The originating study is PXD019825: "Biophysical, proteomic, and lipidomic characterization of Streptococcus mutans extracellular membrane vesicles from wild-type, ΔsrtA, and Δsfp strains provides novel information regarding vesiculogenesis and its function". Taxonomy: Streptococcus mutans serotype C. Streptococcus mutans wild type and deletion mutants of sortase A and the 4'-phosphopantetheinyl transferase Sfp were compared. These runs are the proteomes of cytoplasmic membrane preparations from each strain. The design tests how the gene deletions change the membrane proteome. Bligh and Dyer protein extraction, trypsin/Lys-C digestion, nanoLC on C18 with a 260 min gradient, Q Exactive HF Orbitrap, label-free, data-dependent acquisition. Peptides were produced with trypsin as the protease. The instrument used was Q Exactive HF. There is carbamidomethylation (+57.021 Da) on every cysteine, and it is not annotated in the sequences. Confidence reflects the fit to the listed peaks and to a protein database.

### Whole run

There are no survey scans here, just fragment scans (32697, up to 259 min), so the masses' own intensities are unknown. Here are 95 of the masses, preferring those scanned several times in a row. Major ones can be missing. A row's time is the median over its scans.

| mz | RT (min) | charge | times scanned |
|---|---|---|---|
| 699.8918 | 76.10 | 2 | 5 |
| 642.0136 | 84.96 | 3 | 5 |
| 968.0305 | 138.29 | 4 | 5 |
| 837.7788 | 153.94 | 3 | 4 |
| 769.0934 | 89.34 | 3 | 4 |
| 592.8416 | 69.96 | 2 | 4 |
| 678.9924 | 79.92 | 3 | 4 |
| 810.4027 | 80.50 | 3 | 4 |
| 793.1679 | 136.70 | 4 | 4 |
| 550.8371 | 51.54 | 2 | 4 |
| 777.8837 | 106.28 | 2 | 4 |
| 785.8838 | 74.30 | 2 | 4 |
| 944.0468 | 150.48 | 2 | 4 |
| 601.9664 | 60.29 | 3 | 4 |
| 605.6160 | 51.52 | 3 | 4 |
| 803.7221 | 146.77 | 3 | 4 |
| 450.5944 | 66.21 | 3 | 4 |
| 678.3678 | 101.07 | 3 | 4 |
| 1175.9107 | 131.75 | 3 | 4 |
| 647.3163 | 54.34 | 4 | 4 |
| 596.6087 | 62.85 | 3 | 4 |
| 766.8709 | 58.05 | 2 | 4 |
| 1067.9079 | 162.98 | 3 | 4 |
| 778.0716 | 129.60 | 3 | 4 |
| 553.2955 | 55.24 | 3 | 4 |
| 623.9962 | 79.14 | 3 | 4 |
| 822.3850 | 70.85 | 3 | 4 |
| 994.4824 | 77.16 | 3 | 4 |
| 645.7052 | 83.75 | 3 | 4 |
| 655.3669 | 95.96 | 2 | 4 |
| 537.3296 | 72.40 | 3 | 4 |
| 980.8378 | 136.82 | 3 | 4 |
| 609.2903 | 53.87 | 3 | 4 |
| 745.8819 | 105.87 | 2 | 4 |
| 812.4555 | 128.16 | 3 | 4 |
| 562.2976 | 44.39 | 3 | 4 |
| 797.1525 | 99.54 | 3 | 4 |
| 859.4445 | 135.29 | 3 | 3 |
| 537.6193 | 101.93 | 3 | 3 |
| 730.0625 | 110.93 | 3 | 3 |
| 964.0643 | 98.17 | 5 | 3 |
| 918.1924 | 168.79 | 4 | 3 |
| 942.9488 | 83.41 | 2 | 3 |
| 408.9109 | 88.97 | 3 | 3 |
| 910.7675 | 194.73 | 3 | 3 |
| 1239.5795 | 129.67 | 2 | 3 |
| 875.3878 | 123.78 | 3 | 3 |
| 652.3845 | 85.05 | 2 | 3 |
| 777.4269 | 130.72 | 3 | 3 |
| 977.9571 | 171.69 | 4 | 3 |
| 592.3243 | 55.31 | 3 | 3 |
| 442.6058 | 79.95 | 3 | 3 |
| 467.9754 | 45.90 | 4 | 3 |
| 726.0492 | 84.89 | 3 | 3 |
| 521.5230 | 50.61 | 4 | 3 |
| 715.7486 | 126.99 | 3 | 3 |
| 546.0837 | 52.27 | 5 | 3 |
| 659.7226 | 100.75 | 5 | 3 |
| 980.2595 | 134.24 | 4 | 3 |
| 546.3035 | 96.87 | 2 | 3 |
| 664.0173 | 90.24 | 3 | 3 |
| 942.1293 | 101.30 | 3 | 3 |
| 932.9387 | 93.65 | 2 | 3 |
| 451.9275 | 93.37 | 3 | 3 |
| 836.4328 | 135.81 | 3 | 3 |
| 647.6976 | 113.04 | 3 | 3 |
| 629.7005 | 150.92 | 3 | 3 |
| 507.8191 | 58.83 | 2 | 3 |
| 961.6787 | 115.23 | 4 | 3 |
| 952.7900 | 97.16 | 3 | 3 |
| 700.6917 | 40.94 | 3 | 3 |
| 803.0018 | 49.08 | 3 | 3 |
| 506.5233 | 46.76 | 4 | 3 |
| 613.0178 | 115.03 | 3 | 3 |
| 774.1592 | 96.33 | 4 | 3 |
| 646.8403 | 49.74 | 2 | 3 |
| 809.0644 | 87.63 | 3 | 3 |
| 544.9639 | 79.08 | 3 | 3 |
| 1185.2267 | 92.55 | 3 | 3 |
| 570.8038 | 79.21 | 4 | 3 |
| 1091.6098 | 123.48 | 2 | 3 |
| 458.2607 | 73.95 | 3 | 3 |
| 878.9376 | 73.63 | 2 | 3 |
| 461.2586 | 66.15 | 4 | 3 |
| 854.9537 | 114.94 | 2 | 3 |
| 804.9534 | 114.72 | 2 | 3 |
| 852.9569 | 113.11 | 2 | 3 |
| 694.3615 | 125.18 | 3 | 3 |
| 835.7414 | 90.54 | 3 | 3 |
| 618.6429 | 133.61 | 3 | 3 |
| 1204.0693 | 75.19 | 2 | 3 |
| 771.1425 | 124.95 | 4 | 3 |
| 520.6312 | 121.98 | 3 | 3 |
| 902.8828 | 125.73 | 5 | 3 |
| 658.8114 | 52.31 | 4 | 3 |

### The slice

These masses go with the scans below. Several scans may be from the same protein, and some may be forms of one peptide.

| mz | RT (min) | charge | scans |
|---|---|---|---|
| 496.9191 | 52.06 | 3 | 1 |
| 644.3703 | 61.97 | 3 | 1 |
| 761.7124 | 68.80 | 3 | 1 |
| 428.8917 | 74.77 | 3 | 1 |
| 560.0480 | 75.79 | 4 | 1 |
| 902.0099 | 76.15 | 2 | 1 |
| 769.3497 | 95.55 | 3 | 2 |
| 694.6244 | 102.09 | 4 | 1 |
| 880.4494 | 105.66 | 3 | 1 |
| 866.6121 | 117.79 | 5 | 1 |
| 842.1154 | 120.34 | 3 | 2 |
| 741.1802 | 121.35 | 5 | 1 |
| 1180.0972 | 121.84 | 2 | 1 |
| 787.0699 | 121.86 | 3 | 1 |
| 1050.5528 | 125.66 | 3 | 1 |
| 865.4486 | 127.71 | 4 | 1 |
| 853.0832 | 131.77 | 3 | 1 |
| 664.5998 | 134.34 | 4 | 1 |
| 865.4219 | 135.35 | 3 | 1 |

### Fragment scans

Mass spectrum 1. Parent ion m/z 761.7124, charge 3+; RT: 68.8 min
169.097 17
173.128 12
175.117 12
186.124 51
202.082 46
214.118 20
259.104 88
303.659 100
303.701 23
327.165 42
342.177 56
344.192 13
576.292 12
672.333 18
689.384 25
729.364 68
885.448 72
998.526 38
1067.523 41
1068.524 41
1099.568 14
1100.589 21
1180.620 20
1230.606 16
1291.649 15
Proposed sequence: unassigned

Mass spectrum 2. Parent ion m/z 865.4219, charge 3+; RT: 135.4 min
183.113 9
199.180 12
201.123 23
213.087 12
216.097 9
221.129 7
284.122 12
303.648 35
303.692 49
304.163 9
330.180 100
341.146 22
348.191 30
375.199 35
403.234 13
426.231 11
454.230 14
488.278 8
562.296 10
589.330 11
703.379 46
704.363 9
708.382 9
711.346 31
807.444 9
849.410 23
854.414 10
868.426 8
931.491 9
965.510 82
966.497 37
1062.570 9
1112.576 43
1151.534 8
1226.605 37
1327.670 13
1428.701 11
Proposed sequence: VTFMPDAGIFSTTNFVYNTIAER (0.99)
From: DNA topoisomerase 4 subunit B (parE, A0AAX1K4A9)
Peak annotations:
* 183.113 = b2-H2O+
* 201.123 = b2+
* 213.087 = internal PD
* 216.097 = internal TN
* 284.122 = internal PDA
* 304.163 = y2+
* 330.180 = b3-H2O+
* 341.146 = internal PDAG
* 348.191 = b3+
* 375.199 = y3+
* 454.230 = internal PDAGI
* 488.278 = y4+
* 589.330 = y5+
* 703.379 = y6+
* 849.410 = y7-NH3+
* 965.510 = y8+
* 1112.576 = y9+
* 1226.605 = y10+
* 1327.670 = y11+
* 1428.701 = y12+

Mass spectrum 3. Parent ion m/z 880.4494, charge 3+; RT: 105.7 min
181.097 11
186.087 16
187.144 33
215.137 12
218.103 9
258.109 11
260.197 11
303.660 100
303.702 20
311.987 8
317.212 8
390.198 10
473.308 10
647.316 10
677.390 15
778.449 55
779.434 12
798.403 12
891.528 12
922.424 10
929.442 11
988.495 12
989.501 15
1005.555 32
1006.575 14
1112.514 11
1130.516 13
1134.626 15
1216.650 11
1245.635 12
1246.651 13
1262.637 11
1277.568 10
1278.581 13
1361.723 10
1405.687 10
Proposed sequence: KQANALGDMNSFVQENLTGFNVIK picked at isotope +1 (0.90)
From: ABC transporter ATP-binding protein (IGS65_003640, A0AAX1K461)
Peak annotations:
* 260.197 = y2+
* 473.308 = y4+
* 677.390 = y6+
* 778.449 = y7+
* 798.403 = b8+
* 891.528 = y8+
* 922.424 = b17-NH3++
* 929.442 = b9+
* 1005.555 = y9+
* 1112.514 = b11-H2O+
* 1130.516 = b11+
* 1134.626 = y10+
* 1245.635 = y11-NH3+
* 1277.568 = b12+
* 1278.581 = b12+ M+1
* 1361.723 = y12+

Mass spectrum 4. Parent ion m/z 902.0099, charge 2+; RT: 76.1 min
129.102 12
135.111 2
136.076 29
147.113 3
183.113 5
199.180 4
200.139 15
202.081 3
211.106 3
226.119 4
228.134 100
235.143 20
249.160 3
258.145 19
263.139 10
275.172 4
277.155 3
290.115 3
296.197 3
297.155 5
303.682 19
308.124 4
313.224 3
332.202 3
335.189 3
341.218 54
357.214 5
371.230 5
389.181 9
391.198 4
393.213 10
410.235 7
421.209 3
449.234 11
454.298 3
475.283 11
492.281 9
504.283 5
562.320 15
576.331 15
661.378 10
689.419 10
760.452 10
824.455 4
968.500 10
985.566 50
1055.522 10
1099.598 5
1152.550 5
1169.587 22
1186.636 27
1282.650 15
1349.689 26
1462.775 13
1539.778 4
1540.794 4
Proposed sequence: INILYSNPQALTTVQK (0.90)
From: ABC transporter permease (IGS65_003030, A0AAX1K451)
Peak annotations:
* 129.102 = y1-H2O+
* 136.076 = imm(Y)
* 147.113 = y1+
* 200.139 = a2+
* 202.081 = internal SN
* 211.106 = b2-NH3+
* 226.119 = internal PQ
* 228.134 = b2+
* 249.160 = internal LY-CO
* 258.145 = y2-NH3+
* 275.172 = y2+
* 277.155 = internal LY
* 297.155 = internal PQA
* 313.224 = a3+
* 341.218 = b3+
* 357.214 = y3-NH3+
* 410.235 = internal PQAL
* 454.298 = b4+
* 475.283 = y4+
* 576.331 = y5+
* 689.419 = y6+
* 760.452 = y7+
* 985.566 = y9+
* 1099.598 = y10+
* 1169.587 = y11-NH3+
* 1186.636 = y11+
* 1349.689 = y12+
* 1462.775 = y13+
Another precursor seems to contribute: VYSGILNSGSYVLNTSK, 2+, precursor 901.47. Ions: b2+ 263.139, y3+ 335.189, y4+ 449.234, y5+ 562.320, y9+ 968.500, y12+ 1282.650

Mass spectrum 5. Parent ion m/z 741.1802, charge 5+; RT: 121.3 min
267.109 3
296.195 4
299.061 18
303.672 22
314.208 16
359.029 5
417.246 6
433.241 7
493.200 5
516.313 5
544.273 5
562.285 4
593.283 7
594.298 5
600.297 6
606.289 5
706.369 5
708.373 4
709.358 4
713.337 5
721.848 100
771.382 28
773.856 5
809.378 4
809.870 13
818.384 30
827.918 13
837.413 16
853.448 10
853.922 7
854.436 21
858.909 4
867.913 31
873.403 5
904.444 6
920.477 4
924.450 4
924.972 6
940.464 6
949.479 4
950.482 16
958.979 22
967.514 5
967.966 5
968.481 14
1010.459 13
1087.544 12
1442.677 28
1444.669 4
Proposed sequence: DKNLEGSDYREGLSAVLSILVPEEHLQFEGQTK (0.90)
From: DNA topoisomerase 4 subunit B (parE, A0AAX1K4A9)
Peak annotations:
* 267.109 = internal EH
* 296.195 = internal LSI-H2O
* 314.208 = internal LSI
* 433.241 = y4+
* 493.200 = internal PEEH
* 544.273 = y9++
* 562.285 = y5+
* 600.297 = b5+
* 606.289 = internal PEEHL
* 709.358 = y6+
* 713.337 = y12-NH3++
* 721.848 = y12++
* 771.382 = y13++
* 773.856 = b14-H2O++
* 809.378 = b15-H2O++
* 809.870 = b15-NH3++
* 818.384 = b15++
* 827.918 = y14++
* 837.413 = y7+
* 858.909 = b16-H2O++
* 867.913 = b16++
* 924.450 = b17++
* 950.482 = y8+
* 958.979 = b18-H2O++
* 967.966 = b18++
* 1087.544 = y9+
* 1442.677 = y12+

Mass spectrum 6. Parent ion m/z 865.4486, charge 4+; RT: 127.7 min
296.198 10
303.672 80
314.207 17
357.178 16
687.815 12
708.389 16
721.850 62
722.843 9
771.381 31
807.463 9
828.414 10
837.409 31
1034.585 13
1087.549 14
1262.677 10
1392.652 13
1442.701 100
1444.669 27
Against scan 5, the neutral mass is about 243.10 Da lighter. The peaks in common include that scan's y7+, y9+, y12+, y12++ and y13++.
Proposed sequence: NLEGSDYREGLSAVLSILVPEEHLQFEGQTK (0.60)
From: DNA topoisomerase 4 subunit B (parE, A0AAX1K4A9), if the peptide is right
Peak annotations:
* 296.198 = internal LSI-H2O
* 314.207 = internal LSI
* 357.178 = b3+
* 687.815 = b13-H2O++
* 721.850 = y12++
* 771.381 = y13++
* 837.409 = y7+
* 1087.549 = y9+
* 1262.677 = y23++
* 1392.652 = b13+
* 1442.701 = y12+

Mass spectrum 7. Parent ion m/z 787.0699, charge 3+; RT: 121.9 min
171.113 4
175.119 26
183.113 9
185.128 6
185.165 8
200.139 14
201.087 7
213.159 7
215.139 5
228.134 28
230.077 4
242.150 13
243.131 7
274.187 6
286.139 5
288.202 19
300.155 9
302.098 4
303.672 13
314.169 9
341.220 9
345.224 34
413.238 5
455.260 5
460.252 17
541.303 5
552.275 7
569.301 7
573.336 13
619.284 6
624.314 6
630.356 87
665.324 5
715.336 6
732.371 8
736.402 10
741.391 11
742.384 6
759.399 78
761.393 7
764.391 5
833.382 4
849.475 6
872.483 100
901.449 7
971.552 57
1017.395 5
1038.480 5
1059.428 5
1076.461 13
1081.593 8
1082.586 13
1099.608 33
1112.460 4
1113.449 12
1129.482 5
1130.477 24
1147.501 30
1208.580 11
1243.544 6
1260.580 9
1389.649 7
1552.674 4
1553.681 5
Proposed sequence: ININNYNDDAIQVLEGLDAVR (0.99)
From: DNA topoisomerase 4 subunit B (parE, A0AAX1K4A9)
Peak annotations:
* 171.113 = internal GL
* 175.119 = y1+
* 185.128 = internal AI
* 185.165 = internal VL-CO
* 200.139 = a2+
* 213.159 = internal VL
* 215.139 = internal LE-CO
* 228.134 = b2+
* 230.077 = internal ND
* 242.150 = internal IQ
* 243.131 = internal LE
* 274.187 = y2+
* 286.139 = internal GLD
* 300.155 = internal DAI
* 302.098 = internal DDA
* 341.220 = b3+
* 345.224 = y3+
* 413.238 = internal LEGL
* 455.260 = b4+
* 460.252 = y4+
* 541.303 = y10-H2O++
* 552.275 = b5-NH3+
* 569.301 = b5+
* 573.336 = y5+
* 630.356 = y6+
* 715.336 = b6-NH3+
* 732.371 = b6+
* 741.391 = y7-H2O+
* 759.399 = y7+
* 872.483 = y8+
* 971.552 = y9+
* 1059.428 = b9-NH3+
* 1076.461 = b9+
* 1081.593 = y10-H2O+
* 1082.586 = y10-NH3+
* 1099.608 = y10+
* 1129.482 = b10-H2O+
* 1130.477 = b10-NH3+
* 1147.501 = b10+
* 1260.580 = b11+

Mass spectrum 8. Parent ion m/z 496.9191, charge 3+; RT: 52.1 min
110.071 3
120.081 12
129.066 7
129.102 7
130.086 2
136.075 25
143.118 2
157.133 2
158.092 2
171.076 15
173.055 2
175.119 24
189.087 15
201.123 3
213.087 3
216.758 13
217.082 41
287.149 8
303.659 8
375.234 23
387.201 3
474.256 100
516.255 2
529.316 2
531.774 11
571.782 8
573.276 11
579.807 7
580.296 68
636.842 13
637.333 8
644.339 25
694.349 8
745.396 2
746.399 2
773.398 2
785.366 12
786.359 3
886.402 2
Proposed sequence: TDIPN[Deamidated]FRPGDTVR (0.99)
From: Large ribosomal subunit protein bL19 (rplS, Q8DTP5)
Peak annotations:
* 120.081 = imm(F)
* 158.092 = y1-NH3+
* 173.055 = internal GD
* 175.119 = y1+
* 189.087 = a2+
* 201.123 = internal TV
* 213.087 = internal PN[Deamidated]
* 217.082 = b2+
* 375.234 = y3+
* 387.201 = y10+++
* 474.256 = y8++
* 516.255 = internal PN[Deamidated]FR
* 531.774 = y9++
* 571.782 = y10-NH3++
* 580.296 = y10++
* 636.842 = y11++
* 644.339 = y6+
* 694.349 = y12++

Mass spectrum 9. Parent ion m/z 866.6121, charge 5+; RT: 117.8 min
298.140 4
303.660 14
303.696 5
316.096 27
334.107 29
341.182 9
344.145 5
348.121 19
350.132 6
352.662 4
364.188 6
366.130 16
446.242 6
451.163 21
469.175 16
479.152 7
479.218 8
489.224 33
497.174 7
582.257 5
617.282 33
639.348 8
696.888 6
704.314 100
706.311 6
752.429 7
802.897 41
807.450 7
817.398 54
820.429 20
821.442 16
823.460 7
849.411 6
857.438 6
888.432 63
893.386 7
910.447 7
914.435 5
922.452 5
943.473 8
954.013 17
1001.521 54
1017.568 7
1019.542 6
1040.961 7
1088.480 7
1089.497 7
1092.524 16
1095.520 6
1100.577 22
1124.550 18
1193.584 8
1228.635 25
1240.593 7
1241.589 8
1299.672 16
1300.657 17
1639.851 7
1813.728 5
Proposed sequence: MDSYLSDFSDDLLVGHWHGDMPGLPDKAQVLAISQGCPR picked at isotope +1 (0.90)
From: Glutamine amidotransferase domain-containing protein (SMU_1228c, Q8DTU5)
Peak annotations:
* 316.096 = b3-H2O+
* 334.107 = b3+
* 341.182 = internal PDK
* 344.145 = y6-NH3++
* 348.121 = internal DSY-H2O
* 350.132 = internal SDF
* 352.662 = y6++
* 364.188 = internal SYL
* 366.130 = internal DSY
* 469.175 = a4+
* 479.152 = b4-H2O+
* 489.224 = y4+
* 497.174 = b4+
* 617.282 = y5+
* 639.348 = internal PDKAQV
* 704.314 = y6+
* 817.398 = y7+
* 820.429 = y15++
* 888.432 = y8+
* 954.013 = y18++
* 1001.521 = y9+
* 1019.542 = y19++
* 1088.480 = b19++
* 1100.577 = y10+
* 1228.635 = y11+
* 1299.672 = y12+
* 1639.851 = y15+

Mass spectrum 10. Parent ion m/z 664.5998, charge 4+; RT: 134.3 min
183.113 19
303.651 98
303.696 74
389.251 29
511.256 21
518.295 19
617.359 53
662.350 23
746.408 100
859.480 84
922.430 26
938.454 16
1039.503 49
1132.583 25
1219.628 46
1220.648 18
Proposed sequence: TSGGLHGVGSSVVNALSSWLEVEITR (0.90)
From: DNA topoisomerase 4 subunit B (parE, A0AAX1K4A9)
Peak annotations:
* 389.251 = y3+
* 511.256 = b12-H2O++
* 518.295 = y4+
* 617.359 = y5+
* 746.408 = y6+
* 859.480 = y7+
* 922.430 = b11-H2O+
* 1039.503 = b12+
* 1132.583 = y9+
* 1219.628 = y10+

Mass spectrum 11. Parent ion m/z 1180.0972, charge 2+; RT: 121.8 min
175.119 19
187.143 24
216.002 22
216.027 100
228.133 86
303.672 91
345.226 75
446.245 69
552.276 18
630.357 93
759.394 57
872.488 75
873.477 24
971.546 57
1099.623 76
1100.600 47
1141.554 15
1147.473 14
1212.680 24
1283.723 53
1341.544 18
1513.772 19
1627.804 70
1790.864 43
The same neutral mass as scan 7, at another charge and at about the same time. The peaks in common include scan 7's b2+, y1+, y3+, y6+, y7+, y8+, y9+ and y10+.
Proposed sequence: ININNYNDDAIQVLEGLDAVR (0.99)
From: DNA topoisomerase 4 subunit B (parE, A0AAX1K4A9)
Peak annotations:
* 175.119 = y1+
* 228.133 = b2+
* 345.226 = y3+
* 552.276 = b5-NH3+
* 630.357 = y6+
* 759.394 = y7+
* 872.488 = y8+
* 971.546 = y9+
* 1099.623 = y10+
* 1147.473 = b10+
* 1212.680 = y11+
* 1283.723 = y12+
* 1513.772 = y14+
* 1627.804 = y15+
* 1790.864 = y16+

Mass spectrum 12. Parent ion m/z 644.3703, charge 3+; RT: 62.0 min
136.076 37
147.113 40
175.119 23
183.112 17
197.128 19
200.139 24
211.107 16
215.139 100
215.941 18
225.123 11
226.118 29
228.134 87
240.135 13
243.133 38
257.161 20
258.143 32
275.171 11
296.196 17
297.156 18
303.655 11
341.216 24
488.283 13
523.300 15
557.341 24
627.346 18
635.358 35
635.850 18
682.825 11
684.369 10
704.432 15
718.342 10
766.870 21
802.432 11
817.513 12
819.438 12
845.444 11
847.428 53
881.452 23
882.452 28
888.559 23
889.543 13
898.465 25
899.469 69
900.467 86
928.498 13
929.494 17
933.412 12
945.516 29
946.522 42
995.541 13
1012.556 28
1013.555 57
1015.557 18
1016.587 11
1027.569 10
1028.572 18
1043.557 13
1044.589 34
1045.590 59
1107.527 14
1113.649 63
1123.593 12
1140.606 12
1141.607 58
Against scan 4, this peptide measures about 128.08 Da heavier. Recurring here: that scan's b2+, b3+ and y1+. Moved by the same mass: that scan's y6+ to 817.513 (y7+ here), y9+ to 1113.649 (y10+ here).
Proposed sequence: INILYSNPQALTTVQKK (0.90)
From: ABC transporter permease (IGS65_003030, A0AAX1K451)
Peak annotations:
* 136.076 = imm(Y)
* 147.113 = y1+
* 200.139 = a2+
* 211.107 = b2-NH3+
* 228.134 = b2+
* 297.156 = internal PQA
* 341.216 = b3+
* 557.341 = y10++
* 704.432 = y6+
* 817.513 = y7+
* 888.559 = y8+
* 898.465 = b8-NH3+
* 1015.557 = a9+
* 1043.557 = b9+
* 1113.649 = y10+

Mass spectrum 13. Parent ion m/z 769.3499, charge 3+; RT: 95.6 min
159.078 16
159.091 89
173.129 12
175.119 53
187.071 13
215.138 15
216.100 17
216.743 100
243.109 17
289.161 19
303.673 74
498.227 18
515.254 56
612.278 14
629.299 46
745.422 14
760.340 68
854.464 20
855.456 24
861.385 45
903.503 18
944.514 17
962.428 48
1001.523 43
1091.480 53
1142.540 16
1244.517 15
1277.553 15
Proposed sequence: GLGEMNADQLWETTMNPENR (0.90)
From: DNA topoisomerase 4 subunit B (parE, A0AAX1K4A9)
Peak annotations:
* 159.091 = imm(W)
* 175.119 = y1+
* 187.071 = internal GE
* 289.161 = y2+
* 498.227 = y4-NH3+
* 515.254 = y4+
* 612.278 = y5-NH3+
* 629.299 = y5+
* 760.340 = y6+
* 861.385 = y7+
* 962.428 = y8+
* 1091.480 = y9+
* 1277.553 = y10+

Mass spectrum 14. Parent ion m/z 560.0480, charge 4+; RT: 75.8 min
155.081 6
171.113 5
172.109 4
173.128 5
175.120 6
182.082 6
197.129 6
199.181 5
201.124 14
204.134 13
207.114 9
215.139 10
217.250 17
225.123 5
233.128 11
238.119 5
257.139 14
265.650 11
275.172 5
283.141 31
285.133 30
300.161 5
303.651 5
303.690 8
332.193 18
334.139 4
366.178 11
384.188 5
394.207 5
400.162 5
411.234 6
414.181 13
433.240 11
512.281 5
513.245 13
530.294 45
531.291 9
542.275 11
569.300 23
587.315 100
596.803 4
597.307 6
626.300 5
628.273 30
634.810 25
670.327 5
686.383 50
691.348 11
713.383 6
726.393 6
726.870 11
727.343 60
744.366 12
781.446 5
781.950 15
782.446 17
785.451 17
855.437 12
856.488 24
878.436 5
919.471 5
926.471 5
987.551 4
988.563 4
Proposed sequence: HFDLDVKPGQMIAVVGPTGAGK (0.99)
From: ABC transporter ATP-binding protein (IGS65_003640, A0AAX1K461)
Peak annotations:
* 155.081 = internal PG
* 171.113 = internal AV
* 204.134 = y2+
* 257.139 = a2+
* 265.650 = y6++
* 275.172 = y3+
* 283.141 = internal PGQ
* 285.133 = b2+
* 332.193 = y4+
* 384.188 = internal PTGAG
* 400.162 = b3+
* 411.234 = internal KPGQ
* 414.181 = internal PGQM
* 433.240 = y5+
* 512.281 = y6-H2O+
* 513.245 = b4+
* 530.294 = y6+
* 569.300 = y7-H2O+
* 587.315 = y7+
* 626.300 = b11-NH3++
* 628.273 = b5+
* 634.810 = b11++
* 686.383 = y8+
* 691.348 = b12++
* 726.870 = b13++
* 727.343 = b6+
* 785.451 = y9+
* 855.437 = b7+
* 856.488 = y10+

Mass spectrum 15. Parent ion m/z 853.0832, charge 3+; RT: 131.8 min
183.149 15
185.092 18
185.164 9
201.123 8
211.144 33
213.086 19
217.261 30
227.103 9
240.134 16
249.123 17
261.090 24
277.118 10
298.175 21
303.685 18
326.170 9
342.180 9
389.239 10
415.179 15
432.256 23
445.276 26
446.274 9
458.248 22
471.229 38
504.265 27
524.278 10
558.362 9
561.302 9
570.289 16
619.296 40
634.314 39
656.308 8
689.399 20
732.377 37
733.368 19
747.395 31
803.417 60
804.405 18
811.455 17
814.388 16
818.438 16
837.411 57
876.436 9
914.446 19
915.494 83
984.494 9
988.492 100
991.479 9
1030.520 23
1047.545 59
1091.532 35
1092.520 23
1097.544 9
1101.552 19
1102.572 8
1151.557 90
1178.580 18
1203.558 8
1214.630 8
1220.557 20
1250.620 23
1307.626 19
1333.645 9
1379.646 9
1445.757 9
Proposed sequence: FEDKFGLPLMEVYGQAIDDLEK (0.90)
From: Heme chaperone HemW (IGS65_001555, A0AAX1K3C8)
Peak annotations:
* 183.149 = internal LP-CO
* 211.144 = internal LP
* 249.123 = a2+
* 261.090 = internal ME
* 277.118 = b2+
* 389.239 = y3+
* 415.179 = internal AIDD
* 446.274 = internal KFGL
* 471.229 = internal PLME
* 504.265 = y4+
* 524.278 = b9++
* 619.296 = y5+
* 732.377 = y6+
* 803.417 = y7+
* 837.411 = b7+
* 914.446 = y8-NH3+
* 988.492 = y9+
* 1030.520 = b9-NH3+
* 1047.545 = b9+
* 1151.557 = y10+
* 1178.580 = b10+
* 1250.620 = y11+
* 1307.626 = b11+
Another precursor seems to contribute: QKAVDTLGEEAAAVFDAHLMVLADPEMIGQIK, 4+, precursor 853.44. Ions: y4+ 445.276, y5+ 558.362, y6+ 689.399, y7+ 818.438, y8+ 915.494, y10+ 1101.552

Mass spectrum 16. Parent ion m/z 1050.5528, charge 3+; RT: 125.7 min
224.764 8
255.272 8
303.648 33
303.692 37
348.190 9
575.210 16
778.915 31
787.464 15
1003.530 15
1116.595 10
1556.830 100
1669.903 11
Proposed sequence: SAGFDNISIDLIYALPNQTITDVKENVAK (0.60)
From: Heme chaperone HemW (IGS65_001555, A0AAX1K3C8), if the peptide is right
Peak annotations:
* 348.190 = internal IYA
* 575.210 = b6-NH3+
* 778.915 = y14++
* 787.464 = y7+
* 1003.530 = y9+
* 1556.830 = y14+
* 1669.903 = y15+

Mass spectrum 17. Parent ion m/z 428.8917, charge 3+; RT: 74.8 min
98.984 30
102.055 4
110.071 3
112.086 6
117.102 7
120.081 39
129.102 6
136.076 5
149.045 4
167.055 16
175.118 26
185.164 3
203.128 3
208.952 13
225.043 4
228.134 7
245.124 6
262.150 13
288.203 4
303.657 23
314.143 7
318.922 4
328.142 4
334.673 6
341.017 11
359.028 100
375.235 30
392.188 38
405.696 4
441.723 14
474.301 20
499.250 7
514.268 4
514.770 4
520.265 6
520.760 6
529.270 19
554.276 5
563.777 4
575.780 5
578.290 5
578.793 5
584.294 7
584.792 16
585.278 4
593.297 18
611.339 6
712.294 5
Proposed sequence: VQIFEGVVISR plus a calcium ion in place of two protons (+37.947 Da), site not determined (0.90)
From: Large ribosomal subunit protein bL19 (rplS, Q8DTP5)
Peak annotations:
* 112.086 = imm(R-NH3)
* 120.081 = imm(F)
* 175.118 = y1+
* 228.134 = b2+
* 245.124 = y2-NH3+
* 262.150 = y2+
* 375.235 = y3+
* 474.301 = y4+
* 520.265 = y9-H2O++
* 520.760 = y9-NH3++
* 529.270 = y9++
* 584.294 = y10-H2O++
* 593.297 = y10++
* 712.294 = b6+

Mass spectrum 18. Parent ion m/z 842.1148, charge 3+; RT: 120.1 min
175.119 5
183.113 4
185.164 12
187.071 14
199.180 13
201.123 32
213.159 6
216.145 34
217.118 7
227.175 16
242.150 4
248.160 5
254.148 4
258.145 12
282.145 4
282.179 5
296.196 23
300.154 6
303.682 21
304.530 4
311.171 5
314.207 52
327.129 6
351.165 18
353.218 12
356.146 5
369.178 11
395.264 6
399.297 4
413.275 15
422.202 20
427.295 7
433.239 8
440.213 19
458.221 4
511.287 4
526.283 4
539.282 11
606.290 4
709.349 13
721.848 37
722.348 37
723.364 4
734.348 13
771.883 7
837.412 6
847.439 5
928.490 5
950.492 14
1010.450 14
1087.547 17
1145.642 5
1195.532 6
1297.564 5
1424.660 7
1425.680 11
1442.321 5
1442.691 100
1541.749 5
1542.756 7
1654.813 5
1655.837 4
Relative to scan 5, this peptide measures about 1177.54 Da lighter. Shared peaks include scan 5's y4+, y6+, y7+, y8+, y9+, y12+ and y12++.
Proposed sequence: EGLSAVLSILVPEEHLQFEGQTK (0.99)
From: DNA topoisomerase 4 subunit B (parE, A0AAX1K4A9)
Peak annotations:
* 187.071 = b2+
* 248.160 = y2+
* 258.145 = internal GLS
* 282.145 = b3-H2O+
* 296.196 = internal LSI-H2O
* 300.154 = b3+
* 314.207 = internal LSI
* 356.146 = internal PEE
* 369.178 = b4-H2O+
* 413.275 = internal VLSI
* 433.239 = y4+
* 440.213 = b5-H2O+
* 458.221 = b5+
* 539.282 = b6-H2O+
* 606.290 = internal PEEHL
* 709.349 = y6+
* 721.848 = y12++
* 722.348 = y12++ M+1
* 734.348 = internal PEEHLQ
* 837.412 = y7+
* 950.492 = y8+
* 1087.547 = y9+
* 1424.660 = y12-H2O+
* 1442.691 = y12+
* 1541.749 = y13+
* 1542.756 = y13+ M+1

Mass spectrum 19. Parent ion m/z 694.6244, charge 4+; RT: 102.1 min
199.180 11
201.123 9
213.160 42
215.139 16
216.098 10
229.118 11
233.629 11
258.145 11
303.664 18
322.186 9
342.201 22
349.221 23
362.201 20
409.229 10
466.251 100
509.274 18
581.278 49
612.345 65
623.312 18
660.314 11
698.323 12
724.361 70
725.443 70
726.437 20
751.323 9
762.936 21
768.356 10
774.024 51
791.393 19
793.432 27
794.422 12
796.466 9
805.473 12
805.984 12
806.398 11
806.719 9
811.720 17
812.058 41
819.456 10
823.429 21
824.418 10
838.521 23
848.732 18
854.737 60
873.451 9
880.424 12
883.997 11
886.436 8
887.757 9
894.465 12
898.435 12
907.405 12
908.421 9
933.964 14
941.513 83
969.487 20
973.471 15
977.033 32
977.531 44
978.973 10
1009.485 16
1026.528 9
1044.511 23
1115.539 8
Proposed sequence: LLRNDLLASFRPQIEDAVTNFSQK (0.99)
From: AI-2E family transporter (IGS65_001390, A0AAX1K3M8)
Peak annotations:
* 199.180 = a2+
* 258.145 = y2-NH3+
* 342.201 = internal DLL
* 362.201 = y3+
* 509.274 = y4+
* 612.345 = b5+
* 623.312 = y5+
* 724.361 = y6+
* 762.936 = b13++
* 806.398 = y7-NH3+
* 823.429 = y7+
* 838.521 = b7+
* 883.997 = b15++
* 894.465 = y8+
* 933.964 = y16++
* 941.513 = b16++
* 969.487 = y17++
* 977.033 = b17++
* 977.531 = b17++ M+1
* 1009.485 = y9+
Another precursor seems to contribute: ALHDNFSIKEGLMTTIHAYTGDQMVLDGPHR, 5+, precursor 694.34. Ions: b3+ 322.186, y3+ 409.229, y4+ 466.251, y5+ 581.278, b6+ 698.323, y7+ 793.432, b8+ 898.435, b9+ 1026.528

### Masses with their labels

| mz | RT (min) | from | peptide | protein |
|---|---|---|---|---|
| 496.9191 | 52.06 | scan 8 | TDIPN[Deamidated]FRPGDTVR | rplS |
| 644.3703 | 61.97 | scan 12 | INILYSNPQALTTVQKK | ABC transporter permease (A0AAX1K451) |
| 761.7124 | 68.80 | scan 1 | not assigned | - |
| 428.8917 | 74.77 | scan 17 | VQIFEGVVISR plus a calcium ion in place of two protons (+37.947 Da), site not determined | rplS |
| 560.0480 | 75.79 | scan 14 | HFDLDVKPGQMIAVVGPTGAGK | ABC transporter ATP-binding protein (A0AAX1K461) |
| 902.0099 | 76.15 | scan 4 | INILYSNPQALTTVQK | ABC transporter permease (A0AAX1K451) |
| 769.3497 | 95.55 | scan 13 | GLGEMNADQLWETTMNPENR | parE |
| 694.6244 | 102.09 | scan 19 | LLRNDLLASFRPQIEDAVTNFSQK | AI-2E family transporter (A0AAX1K3M8) |
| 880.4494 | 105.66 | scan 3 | KQANALGDMNSFVQENLTGFNVIK picked at isotope +1 | ABC transporter ATP-binding protein (A0AAX1K461) |
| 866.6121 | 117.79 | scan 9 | MDSYLSDFSDDLLVGHWHGDMPGLPDKAQVLAISQGCPR picked at isotope +1 | Glutamine amidotransferase domain-containing protein (Q8DTU5) |
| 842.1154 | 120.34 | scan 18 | EGLSAVLSILVPEEHLQFEGQTK | parE |
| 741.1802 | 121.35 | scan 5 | DKNLEGSDYREGLSAVLSILVPEEHLQFEGQTK | parE |
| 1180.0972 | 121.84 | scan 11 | ININNYNDDAIQVLEGLDAVR | parE |
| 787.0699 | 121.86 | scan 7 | ININNYNDDAIQVLEGLDAVR | parE |
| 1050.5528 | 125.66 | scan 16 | SAGFDNISIDLIYALPNQTITDVKENVAK (uncertain) | Heme chaperone HemW (A0AAX1K3C8), if the peptide is right |
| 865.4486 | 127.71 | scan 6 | NLEGSDYREGLSAVLSILVPEEHLQFEGQTK (uncertain) | parE, if the peptide is right |
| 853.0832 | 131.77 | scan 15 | FEDKFGLPLMEVYGQAIDDLEK | Heme chaperone HemW (A0AAX1K3C8) |
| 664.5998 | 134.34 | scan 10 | TSGGLHGVGSSVVNALSSWLEVEITR | parE |
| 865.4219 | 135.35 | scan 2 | VTFMPDAGIFSTTNFVYNTIAER | parE |

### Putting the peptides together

- Scans 2, 5, 7, 10, 11, 13 and 18: 6 peptides of DNA topoisomerase 4 subunit B (parE, A0AAX1K4A9). These scans cover residues 6-26, 115-140, 174-196, 314-346 and 584-603 of its 649 residues. Scan 6 may belong here too.
- Scans 3 and 14: 2 peptides of ABC transporter ATP-binding protein (IGS65_003640, A0AAX1K461). These scans cover residues 201-224 and 367-388 of its 590 residues.
- Scans 4 and 12: 2 peptides of ABC transporter permease (IGS65_003030, A0AAX1K451). These scans cover residues 12-28 of its 535 residues.
- Scans 8 and 17: 2 peptides of Large ribosomal subunit protein bL19 (rplS, Q8DTP5). These scans cover residues 15-27 and 40-50 of its 115 residues.